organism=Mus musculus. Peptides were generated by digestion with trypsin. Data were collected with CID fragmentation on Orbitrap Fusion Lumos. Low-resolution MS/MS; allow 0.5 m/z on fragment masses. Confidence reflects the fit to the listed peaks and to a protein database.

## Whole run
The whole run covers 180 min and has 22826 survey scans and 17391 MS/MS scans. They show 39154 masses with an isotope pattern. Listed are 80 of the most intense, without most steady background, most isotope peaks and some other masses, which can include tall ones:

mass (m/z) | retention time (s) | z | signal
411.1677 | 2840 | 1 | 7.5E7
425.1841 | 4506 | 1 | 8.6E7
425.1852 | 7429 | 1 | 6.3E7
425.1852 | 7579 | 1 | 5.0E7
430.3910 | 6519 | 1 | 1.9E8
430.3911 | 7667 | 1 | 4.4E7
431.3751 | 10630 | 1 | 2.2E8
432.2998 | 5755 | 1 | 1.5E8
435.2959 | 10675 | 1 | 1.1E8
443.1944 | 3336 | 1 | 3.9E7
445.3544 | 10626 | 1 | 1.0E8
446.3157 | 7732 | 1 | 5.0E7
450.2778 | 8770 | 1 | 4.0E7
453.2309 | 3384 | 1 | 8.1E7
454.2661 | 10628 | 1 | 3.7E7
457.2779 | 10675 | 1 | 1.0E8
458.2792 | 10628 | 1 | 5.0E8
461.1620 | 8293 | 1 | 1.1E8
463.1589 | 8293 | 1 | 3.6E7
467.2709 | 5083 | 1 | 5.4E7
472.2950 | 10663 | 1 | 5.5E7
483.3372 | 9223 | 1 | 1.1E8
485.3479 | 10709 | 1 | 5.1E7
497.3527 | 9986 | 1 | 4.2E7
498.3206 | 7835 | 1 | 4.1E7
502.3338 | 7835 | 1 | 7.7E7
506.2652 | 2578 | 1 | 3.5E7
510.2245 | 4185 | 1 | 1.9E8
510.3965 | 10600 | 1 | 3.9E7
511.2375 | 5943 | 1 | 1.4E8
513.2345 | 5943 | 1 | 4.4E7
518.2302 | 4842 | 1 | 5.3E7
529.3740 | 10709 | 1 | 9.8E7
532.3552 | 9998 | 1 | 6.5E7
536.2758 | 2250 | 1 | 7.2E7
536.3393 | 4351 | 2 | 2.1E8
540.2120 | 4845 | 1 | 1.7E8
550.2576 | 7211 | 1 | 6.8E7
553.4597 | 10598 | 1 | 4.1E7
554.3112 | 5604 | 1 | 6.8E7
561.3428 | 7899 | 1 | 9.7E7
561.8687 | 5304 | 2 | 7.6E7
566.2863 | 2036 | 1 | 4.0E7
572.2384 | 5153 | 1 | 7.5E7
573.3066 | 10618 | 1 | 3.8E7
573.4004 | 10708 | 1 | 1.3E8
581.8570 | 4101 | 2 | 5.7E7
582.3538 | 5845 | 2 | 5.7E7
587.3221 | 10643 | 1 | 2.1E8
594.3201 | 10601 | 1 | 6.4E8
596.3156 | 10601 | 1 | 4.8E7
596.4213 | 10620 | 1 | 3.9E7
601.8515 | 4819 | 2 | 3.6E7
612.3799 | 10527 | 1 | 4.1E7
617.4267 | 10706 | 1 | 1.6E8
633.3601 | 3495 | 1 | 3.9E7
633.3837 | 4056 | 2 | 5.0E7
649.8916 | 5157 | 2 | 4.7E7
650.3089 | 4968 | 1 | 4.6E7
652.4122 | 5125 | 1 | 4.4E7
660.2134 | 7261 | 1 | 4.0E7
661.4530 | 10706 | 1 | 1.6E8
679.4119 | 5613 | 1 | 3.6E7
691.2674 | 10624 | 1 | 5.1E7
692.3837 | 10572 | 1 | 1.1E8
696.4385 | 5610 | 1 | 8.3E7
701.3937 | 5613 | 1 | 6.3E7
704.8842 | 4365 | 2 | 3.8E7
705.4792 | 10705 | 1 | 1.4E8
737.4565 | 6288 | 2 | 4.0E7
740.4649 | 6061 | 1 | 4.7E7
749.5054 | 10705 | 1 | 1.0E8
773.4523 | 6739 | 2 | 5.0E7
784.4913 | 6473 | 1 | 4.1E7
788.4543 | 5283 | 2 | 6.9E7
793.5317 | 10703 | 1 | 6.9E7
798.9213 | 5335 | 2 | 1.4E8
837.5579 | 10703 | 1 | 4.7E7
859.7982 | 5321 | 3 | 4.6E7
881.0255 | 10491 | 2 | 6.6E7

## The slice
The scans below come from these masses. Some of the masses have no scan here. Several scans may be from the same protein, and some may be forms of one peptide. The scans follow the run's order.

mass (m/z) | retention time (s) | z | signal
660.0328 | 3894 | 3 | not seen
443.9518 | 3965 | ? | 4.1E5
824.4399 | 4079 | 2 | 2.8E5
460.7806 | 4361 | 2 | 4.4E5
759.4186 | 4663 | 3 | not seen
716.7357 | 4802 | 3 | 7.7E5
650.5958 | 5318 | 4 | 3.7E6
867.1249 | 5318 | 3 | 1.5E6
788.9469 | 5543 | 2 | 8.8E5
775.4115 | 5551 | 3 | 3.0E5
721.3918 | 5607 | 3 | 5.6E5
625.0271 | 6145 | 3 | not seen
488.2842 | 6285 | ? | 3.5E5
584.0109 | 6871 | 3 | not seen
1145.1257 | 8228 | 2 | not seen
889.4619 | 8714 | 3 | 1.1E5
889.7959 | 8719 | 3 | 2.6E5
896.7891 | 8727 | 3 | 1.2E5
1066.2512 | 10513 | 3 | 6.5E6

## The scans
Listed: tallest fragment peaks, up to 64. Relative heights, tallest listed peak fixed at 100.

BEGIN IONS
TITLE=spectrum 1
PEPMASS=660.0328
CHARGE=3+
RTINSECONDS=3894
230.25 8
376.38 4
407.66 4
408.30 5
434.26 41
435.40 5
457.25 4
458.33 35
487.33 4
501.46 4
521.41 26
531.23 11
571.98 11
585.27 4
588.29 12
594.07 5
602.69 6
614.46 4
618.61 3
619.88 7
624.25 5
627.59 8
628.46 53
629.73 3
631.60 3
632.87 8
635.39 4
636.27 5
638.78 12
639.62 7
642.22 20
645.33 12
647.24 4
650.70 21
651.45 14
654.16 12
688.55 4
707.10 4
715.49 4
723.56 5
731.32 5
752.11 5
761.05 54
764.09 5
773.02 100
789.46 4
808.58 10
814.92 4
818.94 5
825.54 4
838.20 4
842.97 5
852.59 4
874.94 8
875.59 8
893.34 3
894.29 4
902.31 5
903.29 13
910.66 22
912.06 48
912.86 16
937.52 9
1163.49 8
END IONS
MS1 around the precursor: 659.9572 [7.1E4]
Identified fragments: 434.26 y(4); 636.27 y(6); 937.52 y(9); 1163.49 y(11); 761.05 y(12)²⁺; 458.33 b(2); 408.30 b(3)²⁺; 521.41 b(5)²⁺; 571.98 b(6)²⁺; 628.46 b(7)²⁺; 715.49 b(9)²⁺; 773.02 b(10)²⁺; 808.58 b(11)²⁺; 531.23 y(5)-H2O; 654.16 parent-H2O³⁺; 435.40 y(4) 13C
Putative IDs:
#1 (tmt)-LDK(tmt)PETLSSDASTR (confidence 99%)

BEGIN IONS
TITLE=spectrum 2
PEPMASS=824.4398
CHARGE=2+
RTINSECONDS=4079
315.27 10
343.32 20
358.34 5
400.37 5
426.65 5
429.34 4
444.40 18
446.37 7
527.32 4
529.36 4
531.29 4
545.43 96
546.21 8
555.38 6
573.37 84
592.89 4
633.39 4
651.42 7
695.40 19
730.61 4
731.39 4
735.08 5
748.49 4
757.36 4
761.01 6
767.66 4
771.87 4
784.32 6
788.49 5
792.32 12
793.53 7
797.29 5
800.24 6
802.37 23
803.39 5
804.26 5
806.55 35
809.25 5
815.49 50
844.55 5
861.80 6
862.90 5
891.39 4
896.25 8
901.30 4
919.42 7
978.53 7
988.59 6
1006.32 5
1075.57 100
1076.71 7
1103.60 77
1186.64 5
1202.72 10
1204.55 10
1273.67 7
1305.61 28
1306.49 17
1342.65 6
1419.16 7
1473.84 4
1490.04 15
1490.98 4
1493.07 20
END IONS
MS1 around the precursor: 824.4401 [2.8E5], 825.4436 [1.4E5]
Identified fragments: 446.37 y(4); 978.53 y(10); 1075.57 y(11); 1204.55 y(12); 1305.61 y(13); 343.32 b(1); 444.40 b(2); 573.37 b(3); 757.36 b(5); 844.55 b(6); 988.59 b(8); 1103.60 b(9); 1202.72 b(10); 1273.67 b(11); 1473.84 b(13); 358.34 y(3)-NH3; 429.34 y(4)-NH3; 527.32 y(5)-H2O; 1186.64 y(12)-H2O; 555.38 b(3)-H2O; 1342.65 b(12)-H2O; 315.27 a(1); 545.43 y(5) or a(3); 815.49 parent-H2O²⁺; 1076.71 y(11) 13C; 1306.49 y(13) 13C
Putative IDs:
#1 (tmt)-LTEPSSGSDVASIR (confidence 99%)

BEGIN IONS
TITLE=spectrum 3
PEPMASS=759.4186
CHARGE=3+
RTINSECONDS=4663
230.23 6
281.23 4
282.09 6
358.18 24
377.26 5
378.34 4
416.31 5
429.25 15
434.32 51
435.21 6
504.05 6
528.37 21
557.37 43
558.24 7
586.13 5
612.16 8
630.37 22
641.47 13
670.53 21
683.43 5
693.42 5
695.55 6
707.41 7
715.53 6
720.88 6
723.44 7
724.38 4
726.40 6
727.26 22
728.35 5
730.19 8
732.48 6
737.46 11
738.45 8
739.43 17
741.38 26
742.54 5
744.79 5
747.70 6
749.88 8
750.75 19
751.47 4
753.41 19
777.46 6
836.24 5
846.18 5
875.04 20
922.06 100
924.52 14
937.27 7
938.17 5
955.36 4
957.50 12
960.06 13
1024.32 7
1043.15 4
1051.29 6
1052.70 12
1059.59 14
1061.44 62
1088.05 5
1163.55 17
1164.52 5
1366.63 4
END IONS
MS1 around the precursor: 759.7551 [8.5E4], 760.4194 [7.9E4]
Relative to scan 1, this peptide measures about 298.16 Da heavier. The peaks in common include scan 1's y(4) and y(11). Moved by the same mass, divided by the ion's charge: that scan's b(3)²⁺ to 557.37 (b(6)²⁺ here), b(5)²⁺ to 670.53 (b(8)²⁺ here), b(6)²⁺ to 720.88 (b(9)²⁺ here), b(7)²⁺ to 777.46 (b(10)²⁺ here), b(10)²⁺ to 922.06 (b(13)²⁺ here).
Identified fragments: 434.32 y(4); 723.44 y(7); 1163.55 y(11); 875.04 y(14)²⁺; 924.52 y(15)²⁺; 960.06 y(16)²⁺; 358.18 b(1); 429.25 b(2); 528.37 b(3); 641.47 b(4); 557.37 b(6)²⁺; 670.53 b(8)²⁺; 720.88 b(9)²⁺; 777.46 b(10)²⁺; 922.06 b(13)²⁺; 957.50 b(14)²⁺; 416.31 y(4)-H2O; 739.43 b(5)-NH3; 753.41 parent-H2O³⁺; 435.21 y(4) 13C; 1164.52 y(11) 13C
Putative IDs:
#1 (tmt)-QAVLDK(tmt)PETLSSDASTR (confidence 90%)

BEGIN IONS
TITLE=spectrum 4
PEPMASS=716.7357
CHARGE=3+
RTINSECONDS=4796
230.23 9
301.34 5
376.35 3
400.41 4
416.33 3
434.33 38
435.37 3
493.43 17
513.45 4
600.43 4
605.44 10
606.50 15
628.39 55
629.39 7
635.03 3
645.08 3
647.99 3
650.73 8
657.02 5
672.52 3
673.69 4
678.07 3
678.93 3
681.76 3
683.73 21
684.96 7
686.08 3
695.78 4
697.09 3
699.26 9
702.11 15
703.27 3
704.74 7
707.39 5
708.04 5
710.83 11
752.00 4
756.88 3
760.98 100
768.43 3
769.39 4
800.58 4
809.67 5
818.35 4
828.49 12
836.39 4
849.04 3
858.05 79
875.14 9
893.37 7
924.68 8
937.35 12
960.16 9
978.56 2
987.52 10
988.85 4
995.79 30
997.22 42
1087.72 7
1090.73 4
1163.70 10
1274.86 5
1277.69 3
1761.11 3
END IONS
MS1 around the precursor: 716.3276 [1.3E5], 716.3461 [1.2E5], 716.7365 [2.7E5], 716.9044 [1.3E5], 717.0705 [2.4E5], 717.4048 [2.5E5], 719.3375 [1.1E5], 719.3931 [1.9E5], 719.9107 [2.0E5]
Against scan 3, the neutral mass is about 128.05 Da lighter. Shared peaks include scan 3's y(4), y(11), y(14)²⁺ and y(15)²⁺. Shifted by that mass, divided by the ion's charge: that scan's b(2) to 301.34 (b(1) here), b(3) to 400.41 (b(2) here), b(4) to 513.45 (b(3) here), b(6)²⁺ to 493.43 (b(5)²⁺ here), b(8)²⁺ to 606.50 (b(7)²⁺ here).
Identified fragments: 434.33 y(4); 836.39 y(8); 1163.70 y(11); 760.98 y(12)²⁺; 875.14 y(14)²⁺; 924.68 y(15)²⁺; 301.34 b(1); 400.41 b(2); 513.45 b(3); 628.39 b(4); 493.43 b(5)²⁺; 606.50 b(7)²⁺; 657.02 b(8)²⁺; 756.88 b(10)²⁺; 800.58 b(11)²⁺; 858.05 b(12)²⁺; 987.52 b(15)²⁺; 416.33 y(4)-H2O; 752.00 y(12)-H2O²⁺; 647.99 b(8)-H2O²⁺; 849.04 b(12)-H2O²⁺; 978.56 b(15)-H2O²⁺; 600.43 a(4); 937.35 y(9) or b(14)²⁺; 710.83 parent-H2O³⁺; 435.37 y(4) 13C; 629.39 b(4) 13C
Putative IDs:
#1 (tmt)-AVLDK(tmt)PETLSSDASTR (confidence 99%)

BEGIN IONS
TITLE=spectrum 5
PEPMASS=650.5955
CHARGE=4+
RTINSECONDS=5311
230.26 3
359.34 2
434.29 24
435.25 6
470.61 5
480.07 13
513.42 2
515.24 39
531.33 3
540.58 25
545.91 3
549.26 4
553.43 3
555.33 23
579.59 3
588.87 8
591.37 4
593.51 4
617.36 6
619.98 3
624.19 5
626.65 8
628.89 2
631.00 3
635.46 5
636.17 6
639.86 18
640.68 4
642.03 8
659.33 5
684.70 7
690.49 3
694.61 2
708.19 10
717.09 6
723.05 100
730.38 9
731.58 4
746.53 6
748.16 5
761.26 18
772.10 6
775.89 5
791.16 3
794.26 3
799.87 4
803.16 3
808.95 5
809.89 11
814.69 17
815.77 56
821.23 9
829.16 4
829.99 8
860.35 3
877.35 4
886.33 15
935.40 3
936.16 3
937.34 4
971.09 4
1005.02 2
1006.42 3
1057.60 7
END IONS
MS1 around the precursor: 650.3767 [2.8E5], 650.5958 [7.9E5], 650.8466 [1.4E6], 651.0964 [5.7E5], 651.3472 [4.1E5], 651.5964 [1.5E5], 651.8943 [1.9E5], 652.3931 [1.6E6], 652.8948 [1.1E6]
Against scan 1, the neutral mass is about 621.28 Da heavier. The peaks in common include scan 1's y(4), y(6) and y(9).
Identified fragments: 434.29 y(4); 549.26 y(5); 636.17 y(6); 723.05 y(7); 937.34 y(9); 593.51 y(11)²⁺; 772.10 y(12)²⁺; 515.24 y(12)³⁺; 886.33 y(14)²⁺; 971.09 y(16)²⁺; 359.34 b(1); 659.33 b(4); 730.38 b(5); 1057.60 b(8); 708.19 b(9)²⁺; 435.25 y(4) 13C
Putative IDs:
#1 (tmt)-EATQAVLDK(tmt)PETLSSDASTR with a sodium ion in place of a proton (+21.982 Da) (unlocalised) (confidence 90%)

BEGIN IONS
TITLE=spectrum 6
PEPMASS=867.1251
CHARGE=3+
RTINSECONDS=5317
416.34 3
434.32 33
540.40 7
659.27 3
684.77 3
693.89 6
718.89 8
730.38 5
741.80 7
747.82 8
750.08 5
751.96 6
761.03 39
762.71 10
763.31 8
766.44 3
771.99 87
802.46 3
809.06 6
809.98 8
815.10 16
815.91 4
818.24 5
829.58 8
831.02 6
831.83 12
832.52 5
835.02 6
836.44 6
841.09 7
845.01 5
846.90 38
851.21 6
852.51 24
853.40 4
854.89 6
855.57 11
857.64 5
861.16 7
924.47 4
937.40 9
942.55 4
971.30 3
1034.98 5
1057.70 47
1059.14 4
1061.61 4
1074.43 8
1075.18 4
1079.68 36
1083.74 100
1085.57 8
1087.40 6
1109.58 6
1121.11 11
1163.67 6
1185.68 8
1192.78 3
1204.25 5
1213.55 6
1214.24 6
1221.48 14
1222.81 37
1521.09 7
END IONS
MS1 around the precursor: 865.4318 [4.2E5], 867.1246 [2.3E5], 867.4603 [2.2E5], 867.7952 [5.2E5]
Same neutral mass as scan 5, in a different charge state and at about the same time. A modification may sit on another residue here, which would move the fragments between the two sites. Recurring here: scan 5's b(5), y(4), y(9) and y(16)²⁺.
Identified fragments: 434.32 y(4); 836.44 y(8); 937.40 y(9); 1163.67 y(11); 1521.09 y(12); 761.03 y(12)²⁺; 971.30 y(16)²⁺; 1085.57 y(18)²⁺; 1121.11 y(19)²⁺; 730.38 b(5); 942.55 b(7); 1079.68 b(8); 831.83 b(11)²⁺; 1083.74 b(16)²⁺; 416.34 y(4)-H2O; 1061.61 b(8)-H2O; 829.58 b(6) or y(13)²⁺
Putative IDs:
#1 (tmt)-EATQAVLDK(tmt)PETLSSDASTR with a sodium ion in place of a proton (+21.982 Da) (unlocalised) (confidence 90%)

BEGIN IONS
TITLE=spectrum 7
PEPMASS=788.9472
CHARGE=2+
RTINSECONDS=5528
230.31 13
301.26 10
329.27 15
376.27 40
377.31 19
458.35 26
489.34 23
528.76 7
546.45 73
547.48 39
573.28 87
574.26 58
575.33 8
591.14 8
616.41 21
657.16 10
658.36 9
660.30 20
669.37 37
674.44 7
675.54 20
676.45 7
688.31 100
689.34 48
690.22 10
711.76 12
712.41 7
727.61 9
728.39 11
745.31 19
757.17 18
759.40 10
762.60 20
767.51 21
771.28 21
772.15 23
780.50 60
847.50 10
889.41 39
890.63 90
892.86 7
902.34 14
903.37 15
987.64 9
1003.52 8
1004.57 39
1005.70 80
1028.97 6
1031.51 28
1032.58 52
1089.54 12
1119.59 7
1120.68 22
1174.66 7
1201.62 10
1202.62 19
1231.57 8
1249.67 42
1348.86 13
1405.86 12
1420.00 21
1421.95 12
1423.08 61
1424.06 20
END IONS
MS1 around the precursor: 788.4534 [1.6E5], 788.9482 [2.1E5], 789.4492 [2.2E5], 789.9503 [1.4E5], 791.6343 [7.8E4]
Identified fragments: 376.27 y(1); 489.34 y(2); 546.45 y(3); 675.54 y(4); 889.41 y(6); 1004.57 y(7); 1119.59 y(8); 329.27 b(1); 458.35 b(2); 573.28 b(3); 688.31 b(4); 902.34 b(6); 1031.51 b(7); 1201.62 b(9); 987.64 y(7)-NH3; 1231.57 y(9)-NH3; 771.28 b(5)-H2O; 301.26 a(1); 660.30 a(4); 1003.52 a(7); 676.45 y(4) 13C; 689.34 b(4) 13C
Putative IDs:
#1 (tmt)-VEDDTLQ(deam)GLK(tmt) (confidence 98%)

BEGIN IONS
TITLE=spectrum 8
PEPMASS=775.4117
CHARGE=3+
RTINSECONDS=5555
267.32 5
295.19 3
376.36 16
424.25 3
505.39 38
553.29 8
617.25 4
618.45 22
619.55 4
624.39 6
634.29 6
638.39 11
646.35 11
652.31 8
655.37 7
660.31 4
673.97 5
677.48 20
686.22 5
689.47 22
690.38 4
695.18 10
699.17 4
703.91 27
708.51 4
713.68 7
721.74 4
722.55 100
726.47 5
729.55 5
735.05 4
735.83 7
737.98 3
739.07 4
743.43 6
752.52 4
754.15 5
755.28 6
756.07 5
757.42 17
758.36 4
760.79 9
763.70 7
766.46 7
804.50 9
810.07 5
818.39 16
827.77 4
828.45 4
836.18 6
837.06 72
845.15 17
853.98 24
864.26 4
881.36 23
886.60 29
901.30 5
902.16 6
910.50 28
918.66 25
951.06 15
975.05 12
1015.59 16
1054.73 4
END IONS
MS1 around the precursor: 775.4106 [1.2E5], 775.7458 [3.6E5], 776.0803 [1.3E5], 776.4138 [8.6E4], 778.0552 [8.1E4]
Identified fragments: 376.36 y(1); 505.39 y(2); 618.45 y(3); 689.47 y(4); 804.50 y(5); 918.66 y(6); 638.39 y(7)²⁺; 673.97 y(8)²⁺; 722.55 y(9)²⁺; 837.06 y(11)²⁺; 886.60 y(12)²⁺; 951.06 y(13)²⁺; 1015.59 y(14)²⁺; 677.48 y(14)³⁺; 295.19 b(2); 424.25 b(3); 553.29 b(4); 652.31 b(5); 766.46 b(6); 881.36 b(7); 703.91 b(10)²⁺; 760.79 b(11)²⁺; 818.39 b(12)²⁺; 853.98 b(13)²⁺; 910.50 b(14)²⁺; 975.05 b(15)²⁺; 634.29 b(5)-H2O; 845.15 b(13)-H2O²⁺; 624.39 a(5); 619.55 y(3) 13C; 690.38 y(4) 13C
Putative IDs:
#1 FFEEVNDPAK(tmt)NDALEK(tmt) (confidence 99%)

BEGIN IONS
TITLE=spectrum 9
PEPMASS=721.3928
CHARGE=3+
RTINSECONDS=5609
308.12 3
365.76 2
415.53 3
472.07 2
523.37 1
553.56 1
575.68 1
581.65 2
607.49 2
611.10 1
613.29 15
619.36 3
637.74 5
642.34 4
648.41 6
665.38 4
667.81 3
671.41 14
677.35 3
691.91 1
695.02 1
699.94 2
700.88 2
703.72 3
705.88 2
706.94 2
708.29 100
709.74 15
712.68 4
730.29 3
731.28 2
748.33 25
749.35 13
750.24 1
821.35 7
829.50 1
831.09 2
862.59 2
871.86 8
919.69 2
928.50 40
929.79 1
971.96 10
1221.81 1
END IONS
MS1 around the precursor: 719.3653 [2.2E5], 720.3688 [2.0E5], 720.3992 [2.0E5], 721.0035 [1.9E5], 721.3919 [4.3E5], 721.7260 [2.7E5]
Identified fragments: 308.12 y(3); 748.33 y(7); 667.81 y(10)²⁺; 708.29 b(9)²⁺; 821.35 b(11)²⁺; 871.86 b(12)²⁺; 928.50 b(13)²⁺; 971.96 b(14)²⁺; 642.34 b(4)-NH3; 862.59 b(12)-H2O²⁺; 749.35 y(7) 13C
Putative IDs:
#1 (tmt)-EATQAVLDK(tmt)PETLSSD (confidence 99%)

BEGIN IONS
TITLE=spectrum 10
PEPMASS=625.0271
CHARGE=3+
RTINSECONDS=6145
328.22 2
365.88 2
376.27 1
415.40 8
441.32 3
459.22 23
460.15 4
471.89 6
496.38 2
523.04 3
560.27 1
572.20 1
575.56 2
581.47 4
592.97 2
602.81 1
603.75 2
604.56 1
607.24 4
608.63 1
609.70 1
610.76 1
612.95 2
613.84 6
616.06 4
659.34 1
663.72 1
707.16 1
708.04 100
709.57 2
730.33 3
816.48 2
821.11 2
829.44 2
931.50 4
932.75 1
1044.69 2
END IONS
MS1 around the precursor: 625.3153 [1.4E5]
Compared with scan 9, the neutral mass is about 289.10 Da lighter. Recurring here: scan 9's b(9)²⁺. Moved by the same mass, divided by the ion's charge: that scan's y(7) to 459.22 (y(4) here), y(10)²⁺ to 523.04 (y(7)²⁺ here).
Identified fragments: 459.22 y(4); 931.50 y(6); 523.04 y(7)²⁺; 730.33 b(5); 829.44 b(6); 415.40 b(6)²⁺; 471.89 b(7)²⁺; 708.04 b(9)²⁺; 441.32 y(4)-H2O; 460.15 y(4) 13C
Putative IDs:
#1 (tmt)-EATQAVLDK(tmt)PETL (confidence 99%)

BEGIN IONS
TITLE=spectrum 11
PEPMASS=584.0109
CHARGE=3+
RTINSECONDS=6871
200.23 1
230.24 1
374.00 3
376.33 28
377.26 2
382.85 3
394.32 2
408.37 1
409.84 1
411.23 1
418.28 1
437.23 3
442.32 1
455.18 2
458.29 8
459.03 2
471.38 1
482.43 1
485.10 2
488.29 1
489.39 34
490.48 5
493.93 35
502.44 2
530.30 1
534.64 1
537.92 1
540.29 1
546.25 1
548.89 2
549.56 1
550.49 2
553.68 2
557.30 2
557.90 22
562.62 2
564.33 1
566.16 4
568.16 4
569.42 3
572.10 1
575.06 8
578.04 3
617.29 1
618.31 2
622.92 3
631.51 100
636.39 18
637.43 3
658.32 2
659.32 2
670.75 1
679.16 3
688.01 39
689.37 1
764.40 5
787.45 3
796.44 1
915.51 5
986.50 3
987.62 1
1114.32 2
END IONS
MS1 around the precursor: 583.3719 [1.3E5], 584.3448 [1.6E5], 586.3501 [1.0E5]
Identified fragments: 376.33 y(1); 489.39 y(2); 636.39 y(3); 764.40 y(4); 382.85 y(4)²⁺; 658.32 b(4); 787.45 b(5); 394.32 b(5)²⁺; 915.51 b(6); 458.29 b(6)²⁺; 986.50 b(7); 493.93 b(7)²⁺; 557.90 b(8)²⁺; 631.51 b(9)²⁺; 688.01 b(10)²⁺; 578.04 parent-H2O³⁺; 377.26 y(1) 13C; 490.48 y(2) 13C; 637.43 y(3) 13C; 987.62 b(7) 13C
Putative IDs:
#1 (tmt)-VLSEEQAQFLK(tmt) (confidence 99%)

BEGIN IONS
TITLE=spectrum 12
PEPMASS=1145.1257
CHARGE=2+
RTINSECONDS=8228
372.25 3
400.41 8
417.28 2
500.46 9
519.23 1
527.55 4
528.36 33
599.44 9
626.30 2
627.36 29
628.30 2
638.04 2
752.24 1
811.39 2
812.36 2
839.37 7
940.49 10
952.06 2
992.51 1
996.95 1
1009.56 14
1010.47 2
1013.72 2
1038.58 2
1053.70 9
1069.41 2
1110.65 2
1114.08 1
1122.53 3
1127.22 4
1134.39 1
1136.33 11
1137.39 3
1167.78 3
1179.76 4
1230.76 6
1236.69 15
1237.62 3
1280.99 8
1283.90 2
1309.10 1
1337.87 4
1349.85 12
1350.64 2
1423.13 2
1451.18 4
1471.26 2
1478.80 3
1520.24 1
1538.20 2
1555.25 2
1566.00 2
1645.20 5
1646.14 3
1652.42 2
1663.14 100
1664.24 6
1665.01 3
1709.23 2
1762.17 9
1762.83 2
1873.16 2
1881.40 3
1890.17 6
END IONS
Identified fragments: 839.37 y(7); 1009.56 y(9); 1122.53 y(10); 1179.76 y(11); 1236.69 y(12); 1349.85 y(13); 1478.80 y(14); 1566.00 y(15); 1663.14 y(16); 1762.17 y(17); 1890.17 y(18); 400.41 b(2); 528.36 b(3); 627.36 b(4); 940.49 b(7); 1053.70 b(8); 1110.65 b(9); 1167.78 b(10); 1280.99 b(11); 1337.87 b(12); 1451.18 b(13); 372.25 a(2); 500.46 a(3); 599.44 a(4); 1136.33 parent-H2O²⁺; 628.30 b(4) 13C; 1010.47 y(9) 13C; 1237.62 y(12) 13C; 1664.24 y(16) 13C
Putative IDs:
#1 (tmt)-GLQVPSELGGLGLSNTQYAR (confidence 99%)

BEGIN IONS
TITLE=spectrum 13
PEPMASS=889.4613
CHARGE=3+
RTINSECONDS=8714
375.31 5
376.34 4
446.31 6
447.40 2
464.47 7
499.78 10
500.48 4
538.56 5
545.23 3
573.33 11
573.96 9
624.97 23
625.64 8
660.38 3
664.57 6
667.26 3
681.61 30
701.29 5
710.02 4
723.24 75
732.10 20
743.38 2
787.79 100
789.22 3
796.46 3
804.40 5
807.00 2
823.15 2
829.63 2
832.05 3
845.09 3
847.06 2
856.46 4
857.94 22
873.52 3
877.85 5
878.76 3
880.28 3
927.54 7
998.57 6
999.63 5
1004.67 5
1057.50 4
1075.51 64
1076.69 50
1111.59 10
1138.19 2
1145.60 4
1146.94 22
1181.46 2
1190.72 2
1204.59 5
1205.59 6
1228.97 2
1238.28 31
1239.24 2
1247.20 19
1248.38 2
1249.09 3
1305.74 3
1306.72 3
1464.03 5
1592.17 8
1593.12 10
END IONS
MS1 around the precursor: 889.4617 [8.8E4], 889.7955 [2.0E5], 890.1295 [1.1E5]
Relative to scan 2, the neutral mass is about 1018.50 Da heavier. The peaks in common include that scan's y(4), y(11), y(12) and y(13).
Identified fragments: 375.31 y(3); 446.31 y(4); 545.23 y(5); 660.38 y(6); 804.40 y(8); 1075.51 y(11); 1204.59 y(12); 1305.74 y(13); 710.02 y(14)²⁺; 743.38 b(6); 856.46 b(7); 927.54 b(8); 998.57 b(9); 499.78 b(9)²⁺; 1145.60 b(10); 573.33 b(10)²⁺; 624.97 b(11)²⁺; 681.61 b(12)²⁺; 732.10 b(13)²⁺; 796.46 b(14)²⁺; 845.09 b(15)²⁺; 1146.94 b(22)²⁺; 873.52 y(9)-H2O; 1057.50 y(11)-H2O; 723.24 b(13)-H2O²⁺; 787.79 b(14)-H2O²⁺; 447.40 y(4) 13C; 999.63 b(9) 13C; 1076.69 y(11) 13C; 1306.72 y(13) 13C
Putative IDs:
#1 [+229.1629]-VASGQALAAFCLTEPSSGSDVASIR (confidence 90%)

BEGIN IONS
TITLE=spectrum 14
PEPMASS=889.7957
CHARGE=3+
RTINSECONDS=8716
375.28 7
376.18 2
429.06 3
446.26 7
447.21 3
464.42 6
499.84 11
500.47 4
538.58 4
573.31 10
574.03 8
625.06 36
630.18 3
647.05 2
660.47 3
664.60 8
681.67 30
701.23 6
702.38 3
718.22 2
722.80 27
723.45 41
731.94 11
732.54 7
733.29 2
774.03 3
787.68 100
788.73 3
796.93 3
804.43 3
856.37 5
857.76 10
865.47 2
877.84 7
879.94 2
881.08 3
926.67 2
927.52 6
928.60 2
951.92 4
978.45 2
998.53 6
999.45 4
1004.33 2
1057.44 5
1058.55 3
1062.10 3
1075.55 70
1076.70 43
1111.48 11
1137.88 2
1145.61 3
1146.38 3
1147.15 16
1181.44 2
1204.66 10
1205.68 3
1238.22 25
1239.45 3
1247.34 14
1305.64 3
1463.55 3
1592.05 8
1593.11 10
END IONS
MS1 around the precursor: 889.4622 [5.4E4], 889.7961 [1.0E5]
Identified fragments: 375.28 y(3); 660.47 y(6); 804.43 y(8); 978.45 y(10); 1075.55 y(11); 1204.66 y(12); 1305.64 y(13); 927.52 b(8); 499.84 b(9)²⁺; 1145.61 b(10); 573.31 b(10)²⁺; 625.06 b(11)²⁺; 681.67 b(12)²⁺; 731.94 b(13)²⁺; 1111.48 b(21)²⁺; 722.80 b(13)-H2O²⁺; 787.68 b(14)-H2O²⁺; 376.18 y(3) 13C; 928.60 b(8) 13C; 1076.70 y(11) 13C; 1205.68 y(12) 13C
Putative IDs:
#1 [+229.1629]-VASGQALAAFCLTEPSSGSDVASIR with an M+1 precursor (confidence 90%)

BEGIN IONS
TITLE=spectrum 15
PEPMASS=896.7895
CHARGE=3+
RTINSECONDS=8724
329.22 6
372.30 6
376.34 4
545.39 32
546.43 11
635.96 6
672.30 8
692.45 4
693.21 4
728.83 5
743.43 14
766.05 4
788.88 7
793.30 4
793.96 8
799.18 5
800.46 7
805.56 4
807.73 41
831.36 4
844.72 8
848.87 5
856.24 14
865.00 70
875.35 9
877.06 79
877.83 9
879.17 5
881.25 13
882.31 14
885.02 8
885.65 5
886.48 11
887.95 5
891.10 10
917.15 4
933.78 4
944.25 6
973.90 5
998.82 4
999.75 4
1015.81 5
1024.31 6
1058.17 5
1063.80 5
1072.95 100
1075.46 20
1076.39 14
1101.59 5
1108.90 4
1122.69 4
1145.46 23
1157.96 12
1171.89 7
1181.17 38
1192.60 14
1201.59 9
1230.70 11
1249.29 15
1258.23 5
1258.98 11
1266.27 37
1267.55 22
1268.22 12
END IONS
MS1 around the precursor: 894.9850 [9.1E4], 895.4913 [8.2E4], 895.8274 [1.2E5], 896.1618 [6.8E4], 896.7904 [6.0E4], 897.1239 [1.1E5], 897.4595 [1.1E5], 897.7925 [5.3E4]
Identified fragments: 545.39 y(5); 1075.46 y(11); 881.25 y(17)²⁺; 1072.95 y(21)²⁺; 1101.59 y(22)²⁺; 329.22 b(1); 672.30 b(5); 743.43 b(6); 1145.46 b(10); 807.73 b(14)²⁺; 1157.96 b(22)²⁺; 856.24 b(7) or b(15)²⁺; 546.43 y(5) 13C; 1076.39 y(11) 13C
Putative IDs:
#1 (tmt)-VASGQALAAFCLTEPSSGSDVASIR + a sodium ion in place of a proton (+21.982 Da) (site open) (confidence 40%)

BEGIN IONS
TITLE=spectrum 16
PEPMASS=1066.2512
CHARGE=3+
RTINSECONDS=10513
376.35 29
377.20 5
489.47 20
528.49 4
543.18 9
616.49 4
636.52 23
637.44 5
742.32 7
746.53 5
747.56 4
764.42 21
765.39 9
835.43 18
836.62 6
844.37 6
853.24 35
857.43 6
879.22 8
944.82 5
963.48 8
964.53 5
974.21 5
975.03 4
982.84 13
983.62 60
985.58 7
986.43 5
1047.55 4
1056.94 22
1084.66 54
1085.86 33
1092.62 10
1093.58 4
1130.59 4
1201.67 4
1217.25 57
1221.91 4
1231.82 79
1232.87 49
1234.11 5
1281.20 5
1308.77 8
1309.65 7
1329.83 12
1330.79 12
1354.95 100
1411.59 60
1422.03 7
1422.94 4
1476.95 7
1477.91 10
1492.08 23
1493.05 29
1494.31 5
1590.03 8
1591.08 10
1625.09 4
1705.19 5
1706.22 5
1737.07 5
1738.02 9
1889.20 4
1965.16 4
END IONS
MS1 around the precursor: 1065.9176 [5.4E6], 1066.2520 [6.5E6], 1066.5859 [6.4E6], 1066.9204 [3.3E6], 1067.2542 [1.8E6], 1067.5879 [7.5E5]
Identified fragments: 376.35 y(1); 489.47 y(2); 636.52 y(3); 764.42 y(4); 835.43 y(5); 963.48 y(6); 1092.62 y(7); 1221.91 y(8); 1308.77 y(9); 1422.03 y(10); 1705.19 y(13); 853.24 y(13)²⁺; 1965.16 y(15); 982.84 y(15)²⁺; 1056.94 y(16)²⁺; 528.49 b(3); 857.43 b(6); 1329.83 b(10); 1493.05 b(11); 1889.20 b(15); 1217.25 b(20)²⁺; 1281.20 b(21)²⁺; 1354.95 b(22)²⁺; 1411.59 b(23)²⁺; 746.53 y(4)-H2O; 1591.08 y(12)-NH3; 974.21 y(15)-H2O²⁺; 377.20 y(1) 13C; 637.44 y(3) 13C; 765.39 y(4) 13C; 836.62 y(5) 13C; 964.53 y(6) 13C; 1093.58 y(7) 13C; 1309.65 y(9) 13C; 1330.79 b(10) 13C; 1422.94 y(10) 13C; 1706.22 y(13) 13C
Putative IDs:
#1 (tmt)-GQLTIDQ(deam)VFPYPSVLSEEQAQFLK(tmt) (confidence 30%)
#2 (tmt)-GQLTIDQVFPYPSVLSEEQ(deam)AQFLK(tmt) (confidence 30%)
The peaks do not settle the modification site.

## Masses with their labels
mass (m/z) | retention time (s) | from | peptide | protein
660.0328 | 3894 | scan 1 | (tmt)-LDK(tmt)PETLSSDASTR | Acadvl
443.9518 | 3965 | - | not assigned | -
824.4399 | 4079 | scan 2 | (tmt)-LTEPSSGSDVASIR | Acadvl
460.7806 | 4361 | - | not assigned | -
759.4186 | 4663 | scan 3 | (tmt)-QAVLDK(tmt)PETLSSDASTR | Acadvl
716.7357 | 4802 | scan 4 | (tmt)-AVLDK(tmt)PETLSSDASTR | Acadvl
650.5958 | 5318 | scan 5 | (tmt)-EATQAVLDK(tmt)PETLSSDASTR and a sodium ion in place of a proton (+21.982 Da), position not fixed by the fragments | Acadvl
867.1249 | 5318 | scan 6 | (tmt)-EATQAVLDK(tmt)PETLSSDASTR + a sodium ion in place of a proton (+21.982 Da) (site open) | Acadvl
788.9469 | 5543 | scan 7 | (tmt)-VEDDTLQ(deam)GLK(tmt) | Acadvl
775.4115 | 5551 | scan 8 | FFEEVNDPAK(tmt)NDALEK(tmt) | Acadvl
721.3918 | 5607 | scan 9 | (tmt)-EATQAVLDK(tmt)PETLSSD | Acadvl
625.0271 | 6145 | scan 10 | (tmt)-EATQAVLDK(tmt)PETL | Acadvl
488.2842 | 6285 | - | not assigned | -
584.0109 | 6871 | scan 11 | (tmt)-VLSEEQAQFLK(tmt) | Acadvl
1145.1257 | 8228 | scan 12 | (tmt)-GLQVPSELGGLGLSNTQYAR | Acadvl
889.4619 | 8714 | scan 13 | [+229.1629]-VASGQALAAFCLTEPSSGSDVASIR | Acadvl
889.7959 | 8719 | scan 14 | [+229.1629]-VASGQALAAFCLTEPSSGSDVASIR with an M+1 precursor | Acadvl
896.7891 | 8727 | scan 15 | (tmt)-VASGQALAAFCLTEPSSGSDVASIR with a sodium ion in place of a proton (+21.982 Da); the site is not settled (only a guess) | Acadvl, if the peptide is right
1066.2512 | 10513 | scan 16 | (tmt)-GQLTIDQ(deam)VFPYPSVLSEEQAQFLK(tmt) (only a guess) | Acadvl, if the peptide is right

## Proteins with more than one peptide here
- Scans 1, 2, 3, 4, 5, 6, 7, 8, 9, 10, 11, 12, 13 and 14: 12 peptides of Very long-chain specific acyl-CoA dehydrogenase, mitochondrial (Acadvl, P50544). These scans cover residues 44-63, 94-104, 113-138, 144-163 and 206-230 of its 656 residues. Scans 15 and 16 may belong here too.